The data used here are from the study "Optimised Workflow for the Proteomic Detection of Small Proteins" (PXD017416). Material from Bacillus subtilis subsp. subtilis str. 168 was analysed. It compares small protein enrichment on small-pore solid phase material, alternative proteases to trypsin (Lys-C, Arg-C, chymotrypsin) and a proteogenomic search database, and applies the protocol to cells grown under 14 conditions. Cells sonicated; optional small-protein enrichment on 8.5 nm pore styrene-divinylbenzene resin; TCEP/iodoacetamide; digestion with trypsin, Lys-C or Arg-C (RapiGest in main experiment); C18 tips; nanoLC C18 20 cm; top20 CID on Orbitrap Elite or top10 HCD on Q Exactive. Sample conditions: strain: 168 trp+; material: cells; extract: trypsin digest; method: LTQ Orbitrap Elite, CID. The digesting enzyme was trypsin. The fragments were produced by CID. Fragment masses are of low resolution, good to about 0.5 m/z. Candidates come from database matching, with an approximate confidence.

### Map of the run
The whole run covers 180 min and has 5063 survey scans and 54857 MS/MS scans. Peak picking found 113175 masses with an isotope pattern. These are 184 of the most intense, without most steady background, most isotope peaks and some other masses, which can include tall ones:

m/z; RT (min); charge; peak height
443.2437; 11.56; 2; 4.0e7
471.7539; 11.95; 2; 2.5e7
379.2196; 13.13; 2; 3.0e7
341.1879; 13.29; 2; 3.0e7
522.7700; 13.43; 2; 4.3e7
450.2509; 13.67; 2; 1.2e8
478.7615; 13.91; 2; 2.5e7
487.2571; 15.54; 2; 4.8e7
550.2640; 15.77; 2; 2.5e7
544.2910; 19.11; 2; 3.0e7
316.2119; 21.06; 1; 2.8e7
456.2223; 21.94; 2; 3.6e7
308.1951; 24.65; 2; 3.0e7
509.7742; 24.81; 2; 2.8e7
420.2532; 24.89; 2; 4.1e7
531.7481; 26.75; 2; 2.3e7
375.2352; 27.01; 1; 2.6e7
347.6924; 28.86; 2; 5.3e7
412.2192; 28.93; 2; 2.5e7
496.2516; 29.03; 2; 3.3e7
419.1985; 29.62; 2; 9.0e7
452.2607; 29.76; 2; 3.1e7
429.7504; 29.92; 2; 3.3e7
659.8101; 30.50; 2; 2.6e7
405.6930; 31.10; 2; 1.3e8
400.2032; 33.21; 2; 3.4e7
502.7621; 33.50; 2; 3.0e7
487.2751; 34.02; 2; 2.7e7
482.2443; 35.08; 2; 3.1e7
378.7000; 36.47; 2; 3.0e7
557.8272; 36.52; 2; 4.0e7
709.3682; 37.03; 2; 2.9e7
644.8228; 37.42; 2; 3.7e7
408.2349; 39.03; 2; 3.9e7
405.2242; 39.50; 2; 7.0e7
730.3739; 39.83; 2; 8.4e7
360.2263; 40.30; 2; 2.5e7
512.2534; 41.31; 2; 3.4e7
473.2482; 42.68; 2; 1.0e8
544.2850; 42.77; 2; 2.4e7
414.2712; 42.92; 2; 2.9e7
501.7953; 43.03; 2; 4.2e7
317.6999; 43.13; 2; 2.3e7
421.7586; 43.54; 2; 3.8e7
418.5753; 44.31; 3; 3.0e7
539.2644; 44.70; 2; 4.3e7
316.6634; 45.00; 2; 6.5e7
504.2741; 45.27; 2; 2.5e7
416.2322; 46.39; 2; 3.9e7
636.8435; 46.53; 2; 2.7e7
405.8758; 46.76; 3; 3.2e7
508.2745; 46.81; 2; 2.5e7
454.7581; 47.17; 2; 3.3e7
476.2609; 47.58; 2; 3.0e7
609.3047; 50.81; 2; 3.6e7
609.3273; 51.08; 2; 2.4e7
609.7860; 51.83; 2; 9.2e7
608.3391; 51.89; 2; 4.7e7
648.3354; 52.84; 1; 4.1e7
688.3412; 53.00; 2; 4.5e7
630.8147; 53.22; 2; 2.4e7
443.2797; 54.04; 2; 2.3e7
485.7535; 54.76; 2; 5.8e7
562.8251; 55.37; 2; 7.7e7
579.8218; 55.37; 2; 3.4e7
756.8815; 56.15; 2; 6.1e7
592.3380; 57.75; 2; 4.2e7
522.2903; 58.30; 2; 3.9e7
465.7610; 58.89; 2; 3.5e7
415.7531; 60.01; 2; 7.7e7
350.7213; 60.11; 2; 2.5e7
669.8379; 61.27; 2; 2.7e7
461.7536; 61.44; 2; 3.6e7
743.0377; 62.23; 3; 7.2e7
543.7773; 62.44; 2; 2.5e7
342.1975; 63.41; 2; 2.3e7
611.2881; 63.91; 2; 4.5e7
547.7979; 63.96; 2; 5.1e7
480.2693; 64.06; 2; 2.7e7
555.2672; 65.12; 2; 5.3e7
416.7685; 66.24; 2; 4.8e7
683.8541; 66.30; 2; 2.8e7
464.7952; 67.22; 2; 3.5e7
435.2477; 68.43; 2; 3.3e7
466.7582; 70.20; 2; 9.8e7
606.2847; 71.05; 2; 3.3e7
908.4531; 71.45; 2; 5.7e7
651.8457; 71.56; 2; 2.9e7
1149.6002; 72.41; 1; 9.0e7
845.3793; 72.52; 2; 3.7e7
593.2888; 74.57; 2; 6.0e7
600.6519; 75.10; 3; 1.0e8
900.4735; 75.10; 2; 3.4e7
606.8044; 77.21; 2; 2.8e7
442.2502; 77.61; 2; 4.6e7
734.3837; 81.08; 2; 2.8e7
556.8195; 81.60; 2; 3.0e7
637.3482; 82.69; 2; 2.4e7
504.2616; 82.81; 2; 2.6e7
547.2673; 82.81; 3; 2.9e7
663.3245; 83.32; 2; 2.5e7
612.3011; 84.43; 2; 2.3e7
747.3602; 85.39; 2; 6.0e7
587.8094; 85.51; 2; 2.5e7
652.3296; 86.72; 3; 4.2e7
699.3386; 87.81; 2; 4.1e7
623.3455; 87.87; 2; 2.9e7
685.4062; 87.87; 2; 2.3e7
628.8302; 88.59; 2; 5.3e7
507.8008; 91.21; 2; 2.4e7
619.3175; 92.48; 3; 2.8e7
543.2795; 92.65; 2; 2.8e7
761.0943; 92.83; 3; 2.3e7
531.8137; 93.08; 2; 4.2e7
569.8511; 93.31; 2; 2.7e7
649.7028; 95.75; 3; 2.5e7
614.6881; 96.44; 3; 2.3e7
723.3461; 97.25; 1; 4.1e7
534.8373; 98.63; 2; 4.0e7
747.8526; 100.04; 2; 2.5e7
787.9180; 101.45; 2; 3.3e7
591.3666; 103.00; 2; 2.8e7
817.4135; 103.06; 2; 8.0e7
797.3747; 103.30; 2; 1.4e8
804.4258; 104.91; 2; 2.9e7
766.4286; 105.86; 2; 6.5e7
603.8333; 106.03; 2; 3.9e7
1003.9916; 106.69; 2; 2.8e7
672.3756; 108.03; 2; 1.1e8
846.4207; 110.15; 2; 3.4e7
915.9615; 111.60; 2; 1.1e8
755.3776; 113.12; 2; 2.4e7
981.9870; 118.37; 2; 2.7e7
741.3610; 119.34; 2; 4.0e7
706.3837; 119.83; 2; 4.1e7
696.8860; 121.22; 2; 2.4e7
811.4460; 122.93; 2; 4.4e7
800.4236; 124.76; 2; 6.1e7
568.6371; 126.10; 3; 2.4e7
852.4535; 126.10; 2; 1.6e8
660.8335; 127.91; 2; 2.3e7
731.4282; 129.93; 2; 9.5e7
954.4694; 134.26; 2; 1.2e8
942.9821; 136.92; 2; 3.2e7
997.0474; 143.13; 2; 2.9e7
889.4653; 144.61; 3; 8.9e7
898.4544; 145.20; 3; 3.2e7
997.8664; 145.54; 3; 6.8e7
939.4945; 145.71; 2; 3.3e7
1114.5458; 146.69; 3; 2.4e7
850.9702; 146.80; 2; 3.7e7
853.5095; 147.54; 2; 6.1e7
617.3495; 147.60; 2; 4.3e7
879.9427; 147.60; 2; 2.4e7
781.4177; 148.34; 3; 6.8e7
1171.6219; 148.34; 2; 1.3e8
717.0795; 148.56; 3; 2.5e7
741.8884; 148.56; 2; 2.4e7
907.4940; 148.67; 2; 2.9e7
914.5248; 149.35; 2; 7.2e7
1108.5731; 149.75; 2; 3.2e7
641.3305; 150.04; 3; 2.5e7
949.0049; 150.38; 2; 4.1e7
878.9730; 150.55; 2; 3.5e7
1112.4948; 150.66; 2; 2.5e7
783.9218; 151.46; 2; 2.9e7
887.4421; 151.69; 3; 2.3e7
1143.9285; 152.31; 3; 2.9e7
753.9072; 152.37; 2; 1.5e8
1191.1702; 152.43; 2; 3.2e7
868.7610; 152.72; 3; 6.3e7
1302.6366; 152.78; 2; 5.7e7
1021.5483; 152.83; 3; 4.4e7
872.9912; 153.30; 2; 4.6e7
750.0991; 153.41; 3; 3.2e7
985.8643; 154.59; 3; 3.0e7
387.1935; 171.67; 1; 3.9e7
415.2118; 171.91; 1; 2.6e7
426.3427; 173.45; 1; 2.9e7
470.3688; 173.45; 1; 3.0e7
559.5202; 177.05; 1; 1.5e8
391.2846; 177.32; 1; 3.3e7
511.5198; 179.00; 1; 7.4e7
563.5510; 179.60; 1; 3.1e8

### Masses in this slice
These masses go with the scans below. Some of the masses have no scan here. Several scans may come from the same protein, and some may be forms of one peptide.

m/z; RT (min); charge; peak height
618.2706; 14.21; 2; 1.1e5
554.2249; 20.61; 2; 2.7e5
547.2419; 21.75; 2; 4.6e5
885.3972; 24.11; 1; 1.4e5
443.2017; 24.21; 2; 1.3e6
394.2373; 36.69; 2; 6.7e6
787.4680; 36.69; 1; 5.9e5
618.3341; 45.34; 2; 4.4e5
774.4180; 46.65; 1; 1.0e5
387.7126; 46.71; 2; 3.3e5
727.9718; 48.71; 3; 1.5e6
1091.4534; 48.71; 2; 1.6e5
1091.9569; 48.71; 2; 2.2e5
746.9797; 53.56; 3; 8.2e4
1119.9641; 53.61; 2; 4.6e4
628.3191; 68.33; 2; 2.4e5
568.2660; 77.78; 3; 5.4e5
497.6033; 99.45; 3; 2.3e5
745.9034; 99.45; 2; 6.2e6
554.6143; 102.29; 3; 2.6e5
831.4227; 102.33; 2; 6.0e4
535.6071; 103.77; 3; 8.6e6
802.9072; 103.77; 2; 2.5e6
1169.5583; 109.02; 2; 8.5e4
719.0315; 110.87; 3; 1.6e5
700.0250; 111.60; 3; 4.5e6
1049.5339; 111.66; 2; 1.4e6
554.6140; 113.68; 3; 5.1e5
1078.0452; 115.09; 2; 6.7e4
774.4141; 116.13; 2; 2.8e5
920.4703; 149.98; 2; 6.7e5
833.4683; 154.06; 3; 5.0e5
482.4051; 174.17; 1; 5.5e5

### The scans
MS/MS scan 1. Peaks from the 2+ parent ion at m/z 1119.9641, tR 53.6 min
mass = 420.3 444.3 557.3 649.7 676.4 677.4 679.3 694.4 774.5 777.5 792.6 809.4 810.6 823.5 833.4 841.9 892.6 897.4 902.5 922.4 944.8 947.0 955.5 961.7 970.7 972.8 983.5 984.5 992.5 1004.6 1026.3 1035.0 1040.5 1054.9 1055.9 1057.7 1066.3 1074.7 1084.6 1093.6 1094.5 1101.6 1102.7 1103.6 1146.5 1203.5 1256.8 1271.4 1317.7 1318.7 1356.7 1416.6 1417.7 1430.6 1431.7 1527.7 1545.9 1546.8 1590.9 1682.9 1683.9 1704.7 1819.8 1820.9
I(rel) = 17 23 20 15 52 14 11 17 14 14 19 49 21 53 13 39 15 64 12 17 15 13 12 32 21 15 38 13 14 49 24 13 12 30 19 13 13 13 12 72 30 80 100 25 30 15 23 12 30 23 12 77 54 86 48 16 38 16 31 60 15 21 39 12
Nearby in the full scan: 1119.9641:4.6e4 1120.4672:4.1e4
Fragment assignments: y3 (420.3), y6 (809.4), y7 (922.4), y9 (1093.6), y11 (1416.6), y12 (1545.9), y13 (1682.9), y13(2+) (841.9), y15(2+) (970.7), y16(2+) (1035.0), b4 (557.3), b5 (694.4), b6 (823.5), b7 (983.5), b8 (1146.5), b9 (1203.5), b10 (1317.7), b11 (1430.6), b12 (1590.9), b13 (1704.7), b14 (1819.8), y12-H2O (1527.7), b5-H2O (676.4), a7 (955.5), y6 M+1 (810.6), b7 M+1 (984.5), y9 M+1 (1094.5), b10 M+1 (1318.7), y11 M+1 (1417.7), b11 M+1 (1431.7), y12 M+1 (1546.8), y13 M+1 (1683.9), b14 M+1 (1820.9)
Proposed sequence: (cam)-IEEQHEC(cam)YGNIC(cam)NDC(cam)IK (85%); else anything else (15%)
From: Uncharacterized protein YhfH (yhfH, O07606)

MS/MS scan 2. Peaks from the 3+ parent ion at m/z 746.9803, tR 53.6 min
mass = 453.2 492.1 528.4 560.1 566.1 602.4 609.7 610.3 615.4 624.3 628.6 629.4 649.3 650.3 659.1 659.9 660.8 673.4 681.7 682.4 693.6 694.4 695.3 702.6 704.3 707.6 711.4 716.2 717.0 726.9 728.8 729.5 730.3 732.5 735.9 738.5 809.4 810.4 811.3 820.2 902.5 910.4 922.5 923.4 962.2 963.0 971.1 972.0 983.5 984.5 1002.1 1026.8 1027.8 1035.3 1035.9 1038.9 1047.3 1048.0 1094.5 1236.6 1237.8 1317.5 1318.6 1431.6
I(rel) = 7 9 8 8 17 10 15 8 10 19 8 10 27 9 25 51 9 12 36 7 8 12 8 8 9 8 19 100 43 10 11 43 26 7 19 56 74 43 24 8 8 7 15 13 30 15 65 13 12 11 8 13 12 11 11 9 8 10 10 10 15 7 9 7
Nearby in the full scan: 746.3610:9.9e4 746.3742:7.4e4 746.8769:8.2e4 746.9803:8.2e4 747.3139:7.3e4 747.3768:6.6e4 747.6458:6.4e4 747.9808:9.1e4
The same neutral mass as scan 1, at another charge and at about the same time. Shared peaks include scan 1's b5, b7, b10, y6, y7 and y16(2+).
Fragment assignments: y5 (649.3), y6 (809.4), y7 (922.5), y16(2+) (1035.3), b5 (694.4), b7 (983.5), b7(2+) (492.1), b9(2+) (602.4), b10 (1317.5), b11(2+) (716.2), b14(2+) (910.4), b16(2+) (1047.3), y5 M+1 (650.3), y6 M+1 (810.4)
Proposed sequence: (cam)-IEEQHEC(cam)YGNIC(cam)NDC(cam)IK (65%); else IEEQH(cam)EC(cam)YGNIC(cam)NDC(cam)IK (15%); else anything else (20%)
These differ only in where the modification sits.
From: Uncharacterized protein YhfH (yhfH, O07606), if the peptide is right

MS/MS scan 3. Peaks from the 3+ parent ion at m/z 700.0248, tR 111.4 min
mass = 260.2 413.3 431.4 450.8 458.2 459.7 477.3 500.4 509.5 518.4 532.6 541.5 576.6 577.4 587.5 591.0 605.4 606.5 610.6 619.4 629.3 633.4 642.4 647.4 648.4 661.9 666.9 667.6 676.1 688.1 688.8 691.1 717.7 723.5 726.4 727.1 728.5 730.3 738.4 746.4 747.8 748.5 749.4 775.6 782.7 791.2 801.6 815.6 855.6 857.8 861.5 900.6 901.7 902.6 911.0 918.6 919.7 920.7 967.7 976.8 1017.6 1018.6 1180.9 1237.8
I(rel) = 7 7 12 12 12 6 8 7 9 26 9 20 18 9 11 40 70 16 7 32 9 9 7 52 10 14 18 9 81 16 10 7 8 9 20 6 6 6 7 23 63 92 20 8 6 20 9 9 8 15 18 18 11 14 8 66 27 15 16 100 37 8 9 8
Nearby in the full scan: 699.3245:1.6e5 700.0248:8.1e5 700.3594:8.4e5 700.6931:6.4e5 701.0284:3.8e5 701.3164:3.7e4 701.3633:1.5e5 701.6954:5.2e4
Fragment assignments: y2 (260.2), y4 (518.4), y5 (647.4), y6 (748.5), y7 (861.5), y7(2+) (431.4), y8 (918.6), y8(2+) (459.7), y9(2+) (541.5), y11(2+) (642.4), y13(2+) (747.8), b4 (458.2), b5 (605.4), b7 (815.6), b8 (902.6), b9 (1017.6), b9(2+) (509.5), b10(2+) (591.0), b11 (1237.8), b11(2+) (619.4), b12(2+) (676.1), b13(2+) (726.4), b14(2+) (791.2), b15(2+) (855.6), b17(2+) (976.8), y8-H2O (900.6), y11-H2O(2+) (633.4), y13-H2O(2+) (738.4), b5-H2O (587.5), b12-H2O(2+) (666.9), b13-H2O(2+) (717.7), b16-H2O(2+) (911.0), b17-H2O(2+) (967.7), b5 M+1 (606.5), y5 M+1 (648.4), y6 M+1 (749.4), y8-H2O M+1 (901.7), y8 M+1 (919.7), b9 M+1 (1018.6)
Proposed sequence: KSELFPLSDYGLTEEEIK (99%)
From: 2-oxoglutarate dehydrogenase E1 component (odhA, P23129)

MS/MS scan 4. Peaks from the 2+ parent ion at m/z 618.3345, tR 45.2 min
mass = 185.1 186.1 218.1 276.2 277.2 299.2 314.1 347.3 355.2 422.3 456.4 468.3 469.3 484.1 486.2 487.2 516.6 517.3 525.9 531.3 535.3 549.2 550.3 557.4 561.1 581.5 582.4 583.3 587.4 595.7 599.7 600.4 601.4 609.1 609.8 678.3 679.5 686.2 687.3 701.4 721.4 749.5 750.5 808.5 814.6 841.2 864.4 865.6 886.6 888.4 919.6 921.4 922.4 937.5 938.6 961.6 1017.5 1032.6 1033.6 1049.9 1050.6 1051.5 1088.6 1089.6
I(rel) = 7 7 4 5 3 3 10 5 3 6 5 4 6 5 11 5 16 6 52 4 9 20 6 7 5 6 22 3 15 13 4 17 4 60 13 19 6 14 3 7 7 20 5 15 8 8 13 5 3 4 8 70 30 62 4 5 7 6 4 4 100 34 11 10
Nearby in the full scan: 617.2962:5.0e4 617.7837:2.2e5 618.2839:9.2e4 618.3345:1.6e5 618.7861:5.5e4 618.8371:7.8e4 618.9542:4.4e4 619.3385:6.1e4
Fragment assignments: y3 (422.3), y4 (535.3), y6 (721.4), y7 (808.5), y8 (937.5), y8(2+) (469.3), y9 (1050.6), y9(2+) (525.9), b1 (186.1), b2 (299.2), b6 (701.4), b7 (814.6), b8 (961.6), y9-H2O (1032.6), parent-H2O(2+) (609.1), y8 M+1 (938.6), y9 M+1 (1051.5)
Proposed sequence: (cam)-KIESGELFQK (60%); else K(cam)IESGELFQK (30%)
These differ only in where the modification sits.
From: 2-oxoglutarate dehydrogenase E1 component (odhA, P23129)

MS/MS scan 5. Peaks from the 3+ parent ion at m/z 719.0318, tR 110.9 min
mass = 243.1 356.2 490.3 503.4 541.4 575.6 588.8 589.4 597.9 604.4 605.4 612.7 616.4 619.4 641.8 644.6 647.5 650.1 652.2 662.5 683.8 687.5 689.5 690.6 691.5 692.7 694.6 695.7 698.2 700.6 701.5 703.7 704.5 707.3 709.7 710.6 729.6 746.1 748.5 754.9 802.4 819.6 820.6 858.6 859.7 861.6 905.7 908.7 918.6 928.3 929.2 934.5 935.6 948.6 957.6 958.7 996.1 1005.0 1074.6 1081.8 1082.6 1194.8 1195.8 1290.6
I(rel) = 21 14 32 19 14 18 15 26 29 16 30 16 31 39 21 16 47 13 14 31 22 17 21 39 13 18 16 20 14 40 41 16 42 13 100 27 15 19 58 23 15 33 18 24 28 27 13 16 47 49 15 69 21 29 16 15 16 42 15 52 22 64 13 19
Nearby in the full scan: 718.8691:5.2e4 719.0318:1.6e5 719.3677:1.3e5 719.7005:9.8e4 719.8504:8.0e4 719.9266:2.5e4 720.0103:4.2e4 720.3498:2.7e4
Fragment assignments: y5 (647.5), y6 (748.5), y7 (861.6), y8 (918.6), y9 (1081.8), y9(2+) (541.4), b5 (662.5), b9 (1074.6), b10(2+) (619.4), b12(2+) (704.5), b13(2+) (754.9), b14(2+) (819.6), b16(2+) (948.6), b17(2+) (1005.0), b12-H2O(2+) (695.7), b13-H2O(2+) (746.1), y9 M+1 (1082.6)
Proposed sequence: (cam)-KSELFPLSDYGLTEEEIK (50%); else anything else (50%)
From: 2-oxoglutarate dehydrogenase E1 component (odhA, P23129), if the peptide is right

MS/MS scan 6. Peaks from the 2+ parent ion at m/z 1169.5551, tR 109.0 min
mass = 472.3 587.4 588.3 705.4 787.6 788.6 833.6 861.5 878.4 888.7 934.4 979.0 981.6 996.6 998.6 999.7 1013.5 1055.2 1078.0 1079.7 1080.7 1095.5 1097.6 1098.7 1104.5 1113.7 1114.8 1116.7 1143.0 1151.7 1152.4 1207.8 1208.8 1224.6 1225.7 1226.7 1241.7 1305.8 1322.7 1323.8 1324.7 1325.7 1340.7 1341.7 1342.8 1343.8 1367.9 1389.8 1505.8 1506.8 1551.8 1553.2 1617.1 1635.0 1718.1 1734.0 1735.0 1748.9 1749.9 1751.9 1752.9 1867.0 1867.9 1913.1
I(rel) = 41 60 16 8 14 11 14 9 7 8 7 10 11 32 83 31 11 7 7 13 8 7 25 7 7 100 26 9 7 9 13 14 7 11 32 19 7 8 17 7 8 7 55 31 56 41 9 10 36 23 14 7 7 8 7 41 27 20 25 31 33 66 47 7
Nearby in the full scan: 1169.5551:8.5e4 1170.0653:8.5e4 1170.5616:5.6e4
Fragment assignments: y4 (472.3), y5 (587.4), y7 (787.6), y9 (998.6), y10 (1113.7), y11 (1241.7), y12 (1342.8), y13 (1505.8), y15 (1748.9), b6 (705.4), b7 (833.6), b8 (996.6), b9 (1097.6), b10 (1225.7), b11 (1340.7), b13 (1551.8), b15 (1751.9), b16 (1867.0), y9-NH3 (981.6), y10-H2O (1095.5), y11-NH3 (1224.6), y12-H2O (1324.7), b9-H2O (1079.7), b10-H2O (1207.8), b11-H2O (1322.7), y5 M+1 (588.3), y9 M+1 (999.7), b9-H2O M+1 (1080.7), b9 M+1 (1098.7), y10 M+1 (1114.8), b10-H2O M+1 (1208.8), b10 M+1 (1226.7), b11 M+1 (1341.7), y12 M+1 (1343.8), y13 M+1 (1506.8), y15 M+1 (1749.9), b15 M+1 (1752.9), b16 M+1 (1867.9)
Proposed sequence: ALELYDQYTQDPNSIDPDLK (99%)
From: 2-oxoglutarate dehydrogenase E1 component (odhA, P23129)

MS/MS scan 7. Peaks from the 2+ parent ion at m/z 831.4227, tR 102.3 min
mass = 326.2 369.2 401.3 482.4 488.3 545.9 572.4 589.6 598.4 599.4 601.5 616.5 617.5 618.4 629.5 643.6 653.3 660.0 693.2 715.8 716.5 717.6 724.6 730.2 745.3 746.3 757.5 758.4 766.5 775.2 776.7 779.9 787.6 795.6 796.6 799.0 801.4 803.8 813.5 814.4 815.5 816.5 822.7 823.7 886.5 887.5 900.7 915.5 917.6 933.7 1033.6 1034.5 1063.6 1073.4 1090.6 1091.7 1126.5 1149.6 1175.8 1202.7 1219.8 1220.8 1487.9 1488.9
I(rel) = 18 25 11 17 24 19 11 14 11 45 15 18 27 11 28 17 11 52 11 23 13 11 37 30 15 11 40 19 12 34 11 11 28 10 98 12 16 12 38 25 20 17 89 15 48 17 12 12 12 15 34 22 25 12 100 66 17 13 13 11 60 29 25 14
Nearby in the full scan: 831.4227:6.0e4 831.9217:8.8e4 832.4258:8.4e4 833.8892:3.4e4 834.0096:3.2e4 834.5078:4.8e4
Fragment assignments: y2 (369.2), y3 (482.4), y4 (629.5), y5 (757.5), y6 (886.5), y8 (1090.6), y8(2+) (545.9), y9 (1219.8), y10(2+) (660.0), y11(2+) (724.6), y12(2+) (775.2), b5 (572.4), b12 (1487.9), y9-NH3 (1202.7), b3-H2O (326.2), y7 or b9 (1033.6), parent-H2O(2+) (822.7), y8 M+1 (1091.7), y9 M+1 (1220.8), b12 M+1 (1488.9)
Proposed sequence: LTEVEGFEQFLH(cam)R (90%)
From: 2-oxoglutarate dehydrogenase E1 component (odhA, P23129)

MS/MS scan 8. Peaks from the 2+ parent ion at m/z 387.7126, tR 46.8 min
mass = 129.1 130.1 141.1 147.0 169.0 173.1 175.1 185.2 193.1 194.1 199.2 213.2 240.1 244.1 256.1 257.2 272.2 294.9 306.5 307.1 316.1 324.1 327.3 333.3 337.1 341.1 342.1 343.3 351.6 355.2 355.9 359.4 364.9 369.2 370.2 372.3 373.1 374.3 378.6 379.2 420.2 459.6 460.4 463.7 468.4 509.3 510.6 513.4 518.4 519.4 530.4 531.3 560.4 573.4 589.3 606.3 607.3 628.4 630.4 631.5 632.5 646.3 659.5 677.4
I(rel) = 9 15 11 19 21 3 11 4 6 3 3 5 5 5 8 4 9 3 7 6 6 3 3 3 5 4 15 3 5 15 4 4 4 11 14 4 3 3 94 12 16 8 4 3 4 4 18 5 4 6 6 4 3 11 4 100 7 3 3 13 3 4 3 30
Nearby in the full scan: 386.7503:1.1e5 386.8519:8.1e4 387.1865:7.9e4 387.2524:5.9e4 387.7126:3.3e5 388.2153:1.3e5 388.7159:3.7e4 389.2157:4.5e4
Fragment assignments: y1 (147.0), y2 (307.1), y3 (420.2), y4 (519.4), y5 (606.3), y6 (677.4), b2 (169.0), b3 (256.1), b4 (355.2), b5 (468.4), b6 (628.4), y1-H2O (129.1), y1-NH3 (130.1), y5-NH3 (589.3), b4-H2O (337.1), a2 (141.1), parent-H2O(2+) (378.6), y5 M+1 (607.3)
Proposed sequence: PASVIC(cam)K (99%)
From: 2-oxoglutarate dehydrogenase E1 component (odhA, P23129)

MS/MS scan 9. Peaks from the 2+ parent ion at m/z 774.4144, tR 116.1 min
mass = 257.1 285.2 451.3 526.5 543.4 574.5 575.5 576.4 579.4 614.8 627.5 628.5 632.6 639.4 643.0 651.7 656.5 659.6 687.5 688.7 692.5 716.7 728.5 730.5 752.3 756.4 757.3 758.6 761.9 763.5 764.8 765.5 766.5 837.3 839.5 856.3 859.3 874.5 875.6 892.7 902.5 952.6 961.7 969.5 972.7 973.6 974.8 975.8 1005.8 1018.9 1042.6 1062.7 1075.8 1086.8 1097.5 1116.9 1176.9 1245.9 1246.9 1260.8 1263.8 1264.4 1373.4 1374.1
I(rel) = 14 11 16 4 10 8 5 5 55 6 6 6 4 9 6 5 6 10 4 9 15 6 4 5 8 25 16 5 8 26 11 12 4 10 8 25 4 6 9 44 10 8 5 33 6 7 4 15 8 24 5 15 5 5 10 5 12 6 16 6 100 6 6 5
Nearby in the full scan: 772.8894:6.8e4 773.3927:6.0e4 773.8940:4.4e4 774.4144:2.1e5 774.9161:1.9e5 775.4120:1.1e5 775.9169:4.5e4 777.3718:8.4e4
Fragment assignments: y3 (451.3), y4 (579.4), y5 (692.5), y6 (763.5), y7 (892.7), y9 (1062.7), y10 (1176.9), y11 (1263.8), y11(2+) (632.6), b2 (285.2), b5 (543.4), b6 (656.5), b9 (969.5), b10 (1097.5), b11 (1260.8), y7-H2O (874.5), y7-NH3 (875.6), b5-NH3 (526.5), b6-NH3 (639.4), b8-NH3 (839.5), b9-NH3 (952.6), a2 (257.1), parent-H2O(2+) (765.5)
Proposed sequence: (cam)-NISNGLEAIQYLR (80%); else anything else (20%)
From: 2-oxoglutarate dehydrogenase E1 component (odhA, P23129), if the peptide is right

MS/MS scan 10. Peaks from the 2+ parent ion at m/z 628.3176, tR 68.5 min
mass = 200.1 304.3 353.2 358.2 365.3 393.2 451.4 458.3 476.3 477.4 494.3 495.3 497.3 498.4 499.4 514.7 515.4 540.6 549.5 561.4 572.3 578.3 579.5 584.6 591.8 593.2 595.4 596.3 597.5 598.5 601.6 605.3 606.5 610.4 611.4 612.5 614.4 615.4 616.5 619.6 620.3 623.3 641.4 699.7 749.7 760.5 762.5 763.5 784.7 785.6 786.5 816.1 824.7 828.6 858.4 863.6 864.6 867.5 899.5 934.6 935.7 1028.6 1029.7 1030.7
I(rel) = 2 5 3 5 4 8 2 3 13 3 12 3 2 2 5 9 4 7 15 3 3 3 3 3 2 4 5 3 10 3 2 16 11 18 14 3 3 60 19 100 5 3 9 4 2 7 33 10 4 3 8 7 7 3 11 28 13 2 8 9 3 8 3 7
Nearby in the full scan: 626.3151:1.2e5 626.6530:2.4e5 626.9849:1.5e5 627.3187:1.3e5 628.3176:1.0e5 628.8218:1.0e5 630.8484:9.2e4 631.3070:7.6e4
Fragment assignments: y5 (615.4), y6 (762.5), y7 (863.6), y8 (934.6), y9(2+) (549.5), b4 (393.2), b5 (494.3), b6 (641.4), b8 (867.5), b3-H2O (304.3), b5-H2O (476.3), b6-H2O (623.3), a4 (365.3), parent-H2O(2+) (619.6), b5-H2O M+1 (477.4), b5 M+1 (495.3), y5 M+1 (616.5), y6 M+1 (763.5), y7 M+1 (864.6), y8 M+1 (935.7)
Proposed sequence: GTYATFPETIR (99%)
From: UPF0173 protein YddR (yddR, P96655)

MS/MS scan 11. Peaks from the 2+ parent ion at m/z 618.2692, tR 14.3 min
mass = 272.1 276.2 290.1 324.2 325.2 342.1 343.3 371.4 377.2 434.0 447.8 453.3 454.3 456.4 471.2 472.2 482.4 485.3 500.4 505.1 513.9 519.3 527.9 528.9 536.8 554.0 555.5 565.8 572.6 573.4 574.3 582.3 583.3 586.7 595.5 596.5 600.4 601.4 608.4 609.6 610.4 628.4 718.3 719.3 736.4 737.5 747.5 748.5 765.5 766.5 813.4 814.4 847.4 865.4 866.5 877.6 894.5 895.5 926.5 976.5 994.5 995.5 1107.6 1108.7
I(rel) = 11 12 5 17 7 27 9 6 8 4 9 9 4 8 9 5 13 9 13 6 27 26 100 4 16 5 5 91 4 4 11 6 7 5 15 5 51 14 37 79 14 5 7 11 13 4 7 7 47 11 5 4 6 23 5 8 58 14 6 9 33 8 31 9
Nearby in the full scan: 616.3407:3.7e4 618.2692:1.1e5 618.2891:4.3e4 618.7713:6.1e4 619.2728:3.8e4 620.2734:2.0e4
Fragment assignments: y2 (342.1), y3 (471.2), y4 (608.4), y5 (736.4), y6 (865.4), y7 (994.5), y8 (1107.6), b3 (371.4), b4 (500.4), b5 (628.4), b6 (765.5), b7 (894.5), b8(2+) (527.9), y2-H2O (324.2), y3-H2O (453.3), y5-H2O (718.3), y5-NH3 (719.3), y6-H2O (847.4), y7-H2O (976.5), b4-H2O (482.4), b6-H2O (747.5), b6-NH3 (748.5), b7-NH3 (877.6), parent-H2O(2+) (609.6), b6 M+1 (766.5), b7 M+1 (895.5), y7 M+1 (995.5), y8 M+1 (1108.7)
Proposed sequence: KIEEQHEC(cam)Y (99%)
From: Uncharacterized protein YhfH (yhfH, O07606)

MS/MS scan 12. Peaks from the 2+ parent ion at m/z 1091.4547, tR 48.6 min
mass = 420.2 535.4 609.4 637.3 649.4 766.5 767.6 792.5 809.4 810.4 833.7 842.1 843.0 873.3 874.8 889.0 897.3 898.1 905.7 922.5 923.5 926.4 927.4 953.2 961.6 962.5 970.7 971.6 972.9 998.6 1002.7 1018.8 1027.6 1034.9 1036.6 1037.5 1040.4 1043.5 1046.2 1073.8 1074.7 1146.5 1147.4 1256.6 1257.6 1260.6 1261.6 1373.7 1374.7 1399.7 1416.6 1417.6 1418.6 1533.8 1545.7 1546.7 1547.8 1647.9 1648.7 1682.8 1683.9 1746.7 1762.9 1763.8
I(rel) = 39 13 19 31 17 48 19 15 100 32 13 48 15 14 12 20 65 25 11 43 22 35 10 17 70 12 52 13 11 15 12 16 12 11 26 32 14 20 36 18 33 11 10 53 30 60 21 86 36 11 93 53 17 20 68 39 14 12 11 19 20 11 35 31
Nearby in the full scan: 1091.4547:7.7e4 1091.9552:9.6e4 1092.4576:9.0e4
Compared with scan 1, the neutral mass is about 57.02 Da lighter. Recurring here: that scan's y6, y7, y11, y12, y13, y13(2+), y15(2+) and y16(2+). Shifted by that mass: that scan's b5 to 637.3, b6 to 766.5, b7 to 926.4, b9 to 1146.5, b10 to 1260.6.
Fragment assignments: y3 (420.2), y4 (535.4), y5 (649.4), y6 (809.4), y7 (922.5), y8 (1036.6), y10 (1256.6), y11 (1416.6), y12 (1545.7), y13 (1682.8), y13(2+) (842.1), y15(2+) (970.7), y16(2+) (1034.9), b5 (637.3), b6 (766.5), b7 (926.4), b9 (1146.5), b10 (1260.6), b11 (1373.7), b12 (1533.8), b13 (1647.9), b14 (1762.9), y6-NH3 (792.5), a5 (609.4), b6 M+1 (767.6), y6 M+1 (810.4), y7 M+1 (923.5), b7 M+1 (927.4), b9 M+1 (1147.4), y10 M+1 (1257.6), b10 M+1 (1261.6), b11 M+1 (1374.7), y11 M+1 (1417.6), y12 M+1 (1546.7), b13 M+1 (1648.7), y13 M+1 (1683.9), b14 M+1 (1763.8)
Proposed sequence: IEEQHEC(cam)YGNIC(cam)NDC(cam)IK (99%)
From: Uncharacterized protein YhfH (yhfH, O07606)

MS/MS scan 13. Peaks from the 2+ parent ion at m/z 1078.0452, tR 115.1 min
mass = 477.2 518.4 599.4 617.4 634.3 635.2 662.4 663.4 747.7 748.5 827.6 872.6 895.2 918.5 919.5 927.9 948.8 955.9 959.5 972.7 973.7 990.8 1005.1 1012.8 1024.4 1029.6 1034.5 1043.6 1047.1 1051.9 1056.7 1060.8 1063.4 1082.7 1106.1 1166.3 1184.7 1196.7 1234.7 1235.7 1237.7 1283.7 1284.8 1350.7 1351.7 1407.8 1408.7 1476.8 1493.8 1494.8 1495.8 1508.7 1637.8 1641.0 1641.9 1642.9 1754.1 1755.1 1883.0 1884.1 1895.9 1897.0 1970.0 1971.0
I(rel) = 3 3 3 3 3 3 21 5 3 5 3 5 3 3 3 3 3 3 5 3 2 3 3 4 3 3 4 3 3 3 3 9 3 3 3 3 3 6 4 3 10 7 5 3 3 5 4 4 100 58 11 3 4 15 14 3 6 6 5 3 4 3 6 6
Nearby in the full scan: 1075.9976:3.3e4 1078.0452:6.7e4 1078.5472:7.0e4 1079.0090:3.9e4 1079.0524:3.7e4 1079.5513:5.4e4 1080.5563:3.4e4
Compared with scan 3, this peptide measures about 57.02 Da heavier. Shared peaks include scan 3's y4, y6 and y8. Moved by the same mass: that scan's b5 to 662.4, b7 to 872.6, b8 to 959.5.
Fragment assignments: y4 (518.4), y6 (748.5), y8 (918.5), y10 (1196.7), y11 (1283.7), y13 (1493.8), y14 (1641.0), y15 (1754.1), y16 (1883.0), y17 (1970.0), b5 (662.4), b7 (872.6), b8 (959.5), b10 (1237.7), b12 (1407.8), b13 (1508.7), b14 (1637.8), b16 (1895.9), y13-NH3 (1476.8), b9-H2O (1056.7), b5 M+1 (663.4), y11 M+1 (1284.8), b12 M+1 (1408.7), y13 M+1 (1494.8), y14 M+1 (1641.9), y15 M+1 (1755.1), y16 M+1 (1884.1), b16 M+1 (1897.0), y17 M+1 (1971.0)
Proposed sequence: (cam)-KSELFPLSDYGLTEEEIK (85%); else anything else (15%)
From: 2-oxoglutarate dehydrogenase E1 component (odhA, P23129)

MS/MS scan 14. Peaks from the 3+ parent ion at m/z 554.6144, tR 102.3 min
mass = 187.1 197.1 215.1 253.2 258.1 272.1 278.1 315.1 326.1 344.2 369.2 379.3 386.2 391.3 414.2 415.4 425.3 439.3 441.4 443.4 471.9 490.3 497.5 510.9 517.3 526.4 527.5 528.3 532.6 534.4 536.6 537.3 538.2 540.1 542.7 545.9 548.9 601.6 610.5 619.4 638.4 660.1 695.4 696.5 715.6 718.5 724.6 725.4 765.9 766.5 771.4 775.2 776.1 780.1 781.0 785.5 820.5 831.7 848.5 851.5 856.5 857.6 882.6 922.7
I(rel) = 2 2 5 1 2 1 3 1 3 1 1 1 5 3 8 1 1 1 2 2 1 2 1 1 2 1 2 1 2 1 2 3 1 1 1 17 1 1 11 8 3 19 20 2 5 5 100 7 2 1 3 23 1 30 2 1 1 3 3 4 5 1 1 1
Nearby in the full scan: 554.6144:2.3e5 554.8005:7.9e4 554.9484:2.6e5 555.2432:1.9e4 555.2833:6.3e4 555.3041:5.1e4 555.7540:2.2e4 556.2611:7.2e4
Same neutral mass as scan 7, at another charge and at about the same time. Recurring here: scan 7's y8(2+), y10(2+), y11(2+) and y12(2+).
Fragment assignments: y8(2+) (545.9), y9(2+) (610.5), y10(2+) (660.1), y11(2+) (724.6), y12(2+) (775.2), b2 (215.1), b3-H2O (326.1), b11-H2O(2+) (638.4)
Proposed sequence: LTEVEGFEQFLH(cam)R (60%); else anything else (40%)
From: 2-oxoglutarate dehydrogenase E1 component (odhA, P23129), if the peptide is right

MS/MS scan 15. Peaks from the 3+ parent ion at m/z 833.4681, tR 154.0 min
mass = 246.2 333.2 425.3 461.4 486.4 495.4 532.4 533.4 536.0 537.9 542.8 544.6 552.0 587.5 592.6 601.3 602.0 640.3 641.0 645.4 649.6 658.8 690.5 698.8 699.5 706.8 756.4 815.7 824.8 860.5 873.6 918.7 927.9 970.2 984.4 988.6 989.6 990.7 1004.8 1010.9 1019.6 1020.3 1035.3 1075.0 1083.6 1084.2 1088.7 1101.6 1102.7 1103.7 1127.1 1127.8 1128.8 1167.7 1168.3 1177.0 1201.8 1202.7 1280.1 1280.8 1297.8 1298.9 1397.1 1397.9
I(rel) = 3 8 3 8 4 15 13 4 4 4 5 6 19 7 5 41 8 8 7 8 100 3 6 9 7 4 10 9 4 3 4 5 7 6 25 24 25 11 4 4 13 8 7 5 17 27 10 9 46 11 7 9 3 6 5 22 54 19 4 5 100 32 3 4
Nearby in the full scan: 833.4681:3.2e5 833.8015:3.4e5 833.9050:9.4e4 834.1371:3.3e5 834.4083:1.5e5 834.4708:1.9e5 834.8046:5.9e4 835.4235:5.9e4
Fragment assignments: y2 (246.2), y3 (333.2), y4 (461.4), y5 (532.4), y6 (645.4), y8 (873.6), y9 (988.6), y10 (1101.6), y12 (1297.8), y12(2+) (649.6), y13(2+) (698.8), b9 (989.6), b9(2+) (495.4), b10 (1102.7), b10(2+) (552.0), b11 (1201.8), b13 (1397.9), b14(2+) (756.4), b18(2+) (984.4), b19(2+) (1019.6), b21(2+) (1127.1), b22(2+) (1177.0), b4-H2O (486.4), b22-H2O(2+) (1167.7), b11(2+) or y11(2+) (601.3), b20(2+) or y10-H2O (1083.6), y5 M+1 (533.4), b9 M+1 (990.7), b10 M+1 (1103.7), b11 M+1 (1202.7), y12 M+1 (1298.9)
Proposed sequence: RFSIEGLDALVPVLDDIIAQSVK (99%)
From: 2-oxoglutarate dehydrogenase E1 component (odhA, P23129)

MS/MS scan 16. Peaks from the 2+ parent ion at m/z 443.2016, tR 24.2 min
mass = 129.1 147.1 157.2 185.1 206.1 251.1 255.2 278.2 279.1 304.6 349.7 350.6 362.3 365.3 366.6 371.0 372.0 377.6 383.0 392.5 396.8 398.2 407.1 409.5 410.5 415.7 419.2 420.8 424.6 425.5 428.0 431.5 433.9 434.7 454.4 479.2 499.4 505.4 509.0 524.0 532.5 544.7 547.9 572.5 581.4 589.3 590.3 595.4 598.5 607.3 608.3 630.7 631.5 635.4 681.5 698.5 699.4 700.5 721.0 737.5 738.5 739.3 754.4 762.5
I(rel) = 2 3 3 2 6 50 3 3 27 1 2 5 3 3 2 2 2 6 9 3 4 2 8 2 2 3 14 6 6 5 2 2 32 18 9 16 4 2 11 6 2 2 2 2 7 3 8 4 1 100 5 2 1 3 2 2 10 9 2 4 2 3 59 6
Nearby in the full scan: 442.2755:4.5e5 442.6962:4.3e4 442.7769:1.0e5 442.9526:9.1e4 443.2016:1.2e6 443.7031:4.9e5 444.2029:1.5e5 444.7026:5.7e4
Fragment assignments: y1 (147.1), y2 (278.2), y3 (365.3), y4 (479.2), y5 (607.3), y6 (754.4), y6(2+) (377.6), b2 (279.1), b3 (407.1), b6 (739.3), y5-H2O (589.3), a2 (251.1), b5-H2O or y5-NH3 (590.3), parent-H2O(2+) (433.9)
Proposed sequence: MFQNSMK (99%)
From: 2-oxoglutarate dehydrogenase E1 component (odhA, P23129)

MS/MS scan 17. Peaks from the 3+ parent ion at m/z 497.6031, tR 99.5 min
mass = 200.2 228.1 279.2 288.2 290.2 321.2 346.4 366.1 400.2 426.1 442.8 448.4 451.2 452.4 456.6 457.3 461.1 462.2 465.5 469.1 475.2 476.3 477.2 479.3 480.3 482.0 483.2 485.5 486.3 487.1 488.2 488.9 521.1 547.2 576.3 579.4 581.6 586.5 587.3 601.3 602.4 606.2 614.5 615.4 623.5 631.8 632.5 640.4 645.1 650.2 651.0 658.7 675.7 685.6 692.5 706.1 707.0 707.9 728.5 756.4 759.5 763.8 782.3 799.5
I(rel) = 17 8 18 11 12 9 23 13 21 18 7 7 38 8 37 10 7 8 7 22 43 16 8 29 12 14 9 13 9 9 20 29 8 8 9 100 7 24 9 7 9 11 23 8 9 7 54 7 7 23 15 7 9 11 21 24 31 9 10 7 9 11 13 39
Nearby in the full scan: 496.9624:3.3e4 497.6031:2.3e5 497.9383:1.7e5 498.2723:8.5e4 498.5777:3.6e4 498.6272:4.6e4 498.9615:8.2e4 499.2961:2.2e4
Fragment assignments: y2 (288.2), y3 (451.2), y4 (579.4), y5 (692.5), y11(2+) (632.5), b2 (228.1), b7 (728.5), b8 (799.5), b8(2+) (400.2), b9(2+) (456.6), b10(2+) (521.1), b11(2+) (602.4), a2 (200.2), y3 M+1 (452.4)
Proposed sequence: NISNGLEAIQYLR (99%)
From: 2-oxoglutarate dehydrogenase E1 component (odhA, P23129)

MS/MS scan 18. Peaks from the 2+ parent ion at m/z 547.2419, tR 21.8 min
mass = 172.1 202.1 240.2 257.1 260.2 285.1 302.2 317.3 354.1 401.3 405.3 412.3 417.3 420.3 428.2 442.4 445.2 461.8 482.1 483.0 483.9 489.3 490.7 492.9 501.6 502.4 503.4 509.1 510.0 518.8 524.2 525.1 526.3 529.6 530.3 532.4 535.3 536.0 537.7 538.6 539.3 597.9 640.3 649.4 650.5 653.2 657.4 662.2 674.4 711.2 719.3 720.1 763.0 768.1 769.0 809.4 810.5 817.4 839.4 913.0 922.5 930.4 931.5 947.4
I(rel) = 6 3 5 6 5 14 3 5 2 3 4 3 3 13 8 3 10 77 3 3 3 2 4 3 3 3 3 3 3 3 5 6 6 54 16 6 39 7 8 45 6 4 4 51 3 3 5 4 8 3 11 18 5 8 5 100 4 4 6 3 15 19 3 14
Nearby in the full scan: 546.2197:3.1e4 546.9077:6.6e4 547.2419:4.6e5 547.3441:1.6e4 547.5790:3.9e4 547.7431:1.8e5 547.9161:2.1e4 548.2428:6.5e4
Compared with scan 12, the neutral mass is about 1088.43 Da lighter. Shared peaks include scan 12's y3, y4, y5, y6 and y7. Shifted by that mass: scan 12's b10 to 172.1 (b2 here), b11 to 285.1 (b3 here), b12 to 445.2 (b4 here), b14 to 674.4 (b6 here).
Fragment assignments: y2 (260.2), y3 (420.3), y4 (535.3), y5 (649.4), y6 (809.4), y7 (922.5), y7(2+) (461.8), b2 (172.1), b3 (285.1), b4 (445.2), b6 (674.4), b8 (947.4), b4-NH3 (428.2), b7-NH3 (817.4), b8-NH3 (930.4), a4 (417.3), parent-H2O(2+) (538.6), y5 M+1 (650.5), y6 M+1 (810.5), b8-NH3 M+1 (931.5)
Proposed sequence: GNIC(cam)NDC(cam)IK (99%)
From: Uncharacterized protein YhfH (yhfH, O07606)

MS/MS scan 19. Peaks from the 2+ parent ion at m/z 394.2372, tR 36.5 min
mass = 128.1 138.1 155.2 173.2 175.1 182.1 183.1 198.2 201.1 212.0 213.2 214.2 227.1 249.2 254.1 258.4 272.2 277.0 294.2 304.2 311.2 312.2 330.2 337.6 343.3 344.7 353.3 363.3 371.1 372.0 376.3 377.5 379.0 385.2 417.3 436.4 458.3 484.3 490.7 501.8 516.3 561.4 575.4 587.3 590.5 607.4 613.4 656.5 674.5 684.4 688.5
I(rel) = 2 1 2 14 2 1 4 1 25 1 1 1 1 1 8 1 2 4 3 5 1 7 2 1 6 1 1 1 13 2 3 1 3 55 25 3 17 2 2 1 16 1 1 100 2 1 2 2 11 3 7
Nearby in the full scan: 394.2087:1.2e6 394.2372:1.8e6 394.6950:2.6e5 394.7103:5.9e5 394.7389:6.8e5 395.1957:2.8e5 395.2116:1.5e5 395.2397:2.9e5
Fragment assignments: y1 (175.1), y2 (304.2), y3 (417.3), y4 (516.3), y5 (587.3), y5(2+) (294.2), y6 (674.5), b2 (201.1), b3 (272.2), b4 (371.1), y6-H2O (656.5), b2-H2O (183.1), b3-H2O (254.1), a2 (173.2), a4 (343.3), parent-H2O(2+) (385.2), b4 M+1 (372.0)
Proposed sequence: LSAVLER (99%)
From: 2-oxoglutarate dehydrogenase E1 component (odhA, P23129)

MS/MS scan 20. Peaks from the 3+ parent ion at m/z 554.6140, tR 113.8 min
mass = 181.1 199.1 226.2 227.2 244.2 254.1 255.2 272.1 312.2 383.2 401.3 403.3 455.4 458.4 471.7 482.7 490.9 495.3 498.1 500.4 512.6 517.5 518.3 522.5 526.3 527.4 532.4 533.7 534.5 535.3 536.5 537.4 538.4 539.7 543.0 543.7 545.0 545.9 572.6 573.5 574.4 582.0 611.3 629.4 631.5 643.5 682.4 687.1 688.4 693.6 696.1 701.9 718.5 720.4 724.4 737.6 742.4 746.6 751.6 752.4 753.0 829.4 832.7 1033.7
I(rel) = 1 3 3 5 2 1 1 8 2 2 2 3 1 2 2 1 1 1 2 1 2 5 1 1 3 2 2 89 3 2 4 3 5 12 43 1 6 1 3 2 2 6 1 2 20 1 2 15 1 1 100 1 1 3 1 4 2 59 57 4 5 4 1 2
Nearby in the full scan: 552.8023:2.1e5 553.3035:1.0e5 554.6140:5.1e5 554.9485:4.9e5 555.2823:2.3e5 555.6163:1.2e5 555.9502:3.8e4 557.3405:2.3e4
Fragment assignments: y2 (312.2), y6 (829.4), y8(2+) (517.5), y9(2+) (582.0), y10(2+) (631.5), y11(2+) (696.1), y12(2+) (746.6), b2 (272.1), b3 (401.3), y11-H2O(2+) (687.1)
Proposed sequence: (cam)-LTEVEGFEQFLHR (80%); else anything else (20%)
From: 2-oxoglutarate dehydrogenase E1 component (odhA, P23129), if the peptide is right

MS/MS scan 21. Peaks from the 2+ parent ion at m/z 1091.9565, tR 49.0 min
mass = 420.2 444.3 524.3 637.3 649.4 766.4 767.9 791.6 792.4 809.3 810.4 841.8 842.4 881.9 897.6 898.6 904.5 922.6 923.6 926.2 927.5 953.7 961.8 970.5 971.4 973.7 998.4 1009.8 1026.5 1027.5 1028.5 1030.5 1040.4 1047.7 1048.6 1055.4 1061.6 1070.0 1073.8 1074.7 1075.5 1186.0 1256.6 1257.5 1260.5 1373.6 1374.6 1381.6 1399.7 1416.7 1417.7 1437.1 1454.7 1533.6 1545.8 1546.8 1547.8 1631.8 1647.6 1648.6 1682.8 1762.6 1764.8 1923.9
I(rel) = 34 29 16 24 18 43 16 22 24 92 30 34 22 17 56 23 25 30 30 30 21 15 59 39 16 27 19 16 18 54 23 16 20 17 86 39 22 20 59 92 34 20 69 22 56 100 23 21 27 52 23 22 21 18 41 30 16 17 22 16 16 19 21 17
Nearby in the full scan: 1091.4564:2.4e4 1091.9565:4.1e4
Fragment assignments: y3 (420.2), y5 (649.4), y6 (809.3), y7 (922.6), y10 (1256.6), y11 (1416.7), y12 (1545.8), y13 (1682.8), y13(2+) (841.8), y15(2+) (970.5), b5 (637.3), b6 (766.4), b7 (926.2), b10 (1260.5), b11 (1373.6), b12 (1533.6), b13 (1647.6), b14 (1762.6), b14(2+) (881.9), y6-NH3 (792.4), y6 M+1 (810.4), y10 M+1 (1257.5), b11 M+1 (1374.6), y11 M+1 (1417.7), y12 M+1 (1546.8), b13 M+1 (1648.6)
Proposed sequence: IEEQHEC(cam)YGNIC(cam)NDC(cam)IK at M+1 (99%)
From: Uncharacterized protein YhfH (yhfH, O07606)

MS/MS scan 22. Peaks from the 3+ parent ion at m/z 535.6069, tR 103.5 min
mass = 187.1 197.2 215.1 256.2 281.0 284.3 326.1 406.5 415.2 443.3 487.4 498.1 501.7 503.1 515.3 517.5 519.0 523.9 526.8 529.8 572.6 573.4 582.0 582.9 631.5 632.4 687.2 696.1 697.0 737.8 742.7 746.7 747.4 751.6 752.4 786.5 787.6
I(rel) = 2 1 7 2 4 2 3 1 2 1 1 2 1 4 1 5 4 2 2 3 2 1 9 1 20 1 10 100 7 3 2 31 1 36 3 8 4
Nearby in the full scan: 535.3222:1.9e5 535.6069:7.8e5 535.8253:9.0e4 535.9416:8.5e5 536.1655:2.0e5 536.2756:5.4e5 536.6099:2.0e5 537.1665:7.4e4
Compared with scan 7, the neutral mass is about 57.03 Da lighter. Moved by the same mass, divided by the ion's charge: that scan's y10(2+) to 631.5, y11(2+) to 696.1, y12(2+) to 746.7.
Fragment assignments: y10(2+) (631.5), y11(2+) (696.1), y12(2+) (746.7), y11-H2O(2+) (687.2), y9(2+) or b10-H2O(2+) (582.0), parent-H2O(3+) (529.8)
Proposed sequence: LTEVEGFEQFLHR (99%)
From: 2-oxoglutarate dehydrogenase E1 component (odhA, P23129)

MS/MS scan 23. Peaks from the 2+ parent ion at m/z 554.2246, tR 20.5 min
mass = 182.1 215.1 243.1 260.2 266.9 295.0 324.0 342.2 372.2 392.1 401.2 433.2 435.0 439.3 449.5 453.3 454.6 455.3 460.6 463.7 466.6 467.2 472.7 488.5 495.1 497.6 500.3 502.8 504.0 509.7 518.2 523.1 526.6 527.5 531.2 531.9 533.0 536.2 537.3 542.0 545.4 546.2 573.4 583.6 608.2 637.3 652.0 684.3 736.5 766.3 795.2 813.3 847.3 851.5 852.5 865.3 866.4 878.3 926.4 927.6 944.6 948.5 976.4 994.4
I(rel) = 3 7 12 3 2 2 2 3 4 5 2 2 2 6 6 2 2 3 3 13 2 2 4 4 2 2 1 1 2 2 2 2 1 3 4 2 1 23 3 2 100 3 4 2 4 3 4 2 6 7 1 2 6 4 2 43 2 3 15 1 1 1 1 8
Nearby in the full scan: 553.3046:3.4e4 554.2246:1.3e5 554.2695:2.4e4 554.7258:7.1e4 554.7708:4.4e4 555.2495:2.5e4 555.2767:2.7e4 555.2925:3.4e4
Against scan 11, this peptide measures about 128.09 Da lighter. The peaks in common include that scan's y2, y4, y6 and y7. Moved by the same mass, divided by the ion's charge: that scan's b3 to 243.1 (b2 here), b4 to 372.2 (b3 here), b6 to 637.3 (b5 here), b7 to 766.3 (b6 here), b8(2+) to 463.7 (b7(2+) here).
Fragment assignments: y1 (182.1), y2 (342.2), y4 (608.2), y6 (865.3), y7 (994.4), b2 (243.1), b3 (372.2), b5 (637.3), b6 (766.3), b7 (926.4), b7(2+) (463.7), y6-H2O (847.3), a2 (215.1), parent-H2O(2+) (545.4), y6 M+1 (866.4), b7 M+1 (927.6)
Proposed sequence: IEEQHEC(cam)Y (99%)
From: Uncharacterized protein YhfH (yhfH, O07606)

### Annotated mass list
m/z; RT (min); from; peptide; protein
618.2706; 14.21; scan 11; KIEEQHEC(cam)Y; yhfH
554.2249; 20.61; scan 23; IEEQHEC(cam)Y; yhfH
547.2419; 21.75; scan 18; GNIC(cam)NDC(cam)IK; yhfH
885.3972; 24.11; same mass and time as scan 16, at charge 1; MFQNSMK; odhA
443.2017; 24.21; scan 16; MFQNSMK; odhA
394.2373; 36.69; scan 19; LSAVLER; odhA
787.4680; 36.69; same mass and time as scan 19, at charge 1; LSAVLER; odhA
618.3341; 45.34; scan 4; (cam)-KIESGELFQK (site uncertain); odhA
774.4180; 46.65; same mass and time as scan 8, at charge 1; PASVIC(cam)K; odhA
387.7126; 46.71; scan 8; PASVIC(cam)K; odhA
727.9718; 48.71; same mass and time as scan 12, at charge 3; IEEQHEC(cam)YGNIC(cam)NDC(cam)IK; yhfH
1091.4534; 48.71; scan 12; IEEQHEC(cam)YGNIC(cam)NDC(cam)IK; yhfH
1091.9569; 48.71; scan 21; IEEQHEC(cam)YGNIC(cam)NDC(cam)IK at M+1; yhfH
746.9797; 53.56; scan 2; (cam)-IEEQHEC(cam)YGNIC(cam)NDC(cam)IK (uncertain); yhfH, if the peptide is right
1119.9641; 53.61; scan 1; (cam)-IEEQHEC(cam)YGNIC(cam)NDC(cam)IK; yhfH
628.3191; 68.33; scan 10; GTYATFPETIR; yddR
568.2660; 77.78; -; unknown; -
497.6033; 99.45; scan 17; NISNGLEAIQYLR; odhA
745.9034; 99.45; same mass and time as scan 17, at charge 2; NISNGLEAIQYLR; odhA
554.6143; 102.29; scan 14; LTEVEGFEQFLH(cam)R (uncertain); odhA, if the peptide is right
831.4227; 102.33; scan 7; LTEVEGFEQFLH(cam)R; odhA
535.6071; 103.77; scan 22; LTEVEGFEQFLHR; odhA
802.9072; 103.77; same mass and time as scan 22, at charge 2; LTEVEGFEQFLHR; odhA
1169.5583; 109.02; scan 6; ALELYDQYTQDPNSIDPDLK; odhA
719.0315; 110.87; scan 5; (cam)-KSELFPLSDYGLTEEEIK (only a guess); odhA, if the peptide is right
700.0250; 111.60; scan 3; KSELFPLSDYGLTEEEIK; odhA
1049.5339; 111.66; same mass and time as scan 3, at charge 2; KSELFPLSDYGLTEEEIK; odhA
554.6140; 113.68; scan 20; (cam)-LTEVEGFEQFLHR (uncertain); odhA, if the peptide is right
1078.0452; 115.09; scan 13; (cam)-KSELFPLSDYGLTEEEIK; odhA
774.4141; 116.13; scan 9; (cam)-NISNGLEAIQYLR (uncertain); odhA, if the peptide is right
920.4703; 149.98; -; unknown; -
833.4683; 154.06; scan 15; RFSIEGLDALVPVLDDIIAQSVK; odhA
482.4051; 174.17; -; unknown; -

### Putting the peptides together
- Scans 1, 11, 12, 18, 21 and 23: 4 peptides of Uncharacterized protein YhfH (yhfH, O07606). These scans cover residues 25-42 of its 46 residues. Scan 2 may belong here too.
- Scans 3, 4, 6, 7, 8, 13, 15, 16, 17, 19 and 22: 9 peptides of 2-oxoglutarate dehydrogenase E1 component (odhA, P23129). These scans cover residues 1-7, 23-42, 104-121, 124-130, 135-147, 173-182, 188-207 and 214-236 of its 944 residues. Scans 5, 9, 14 and 20 may belong here too.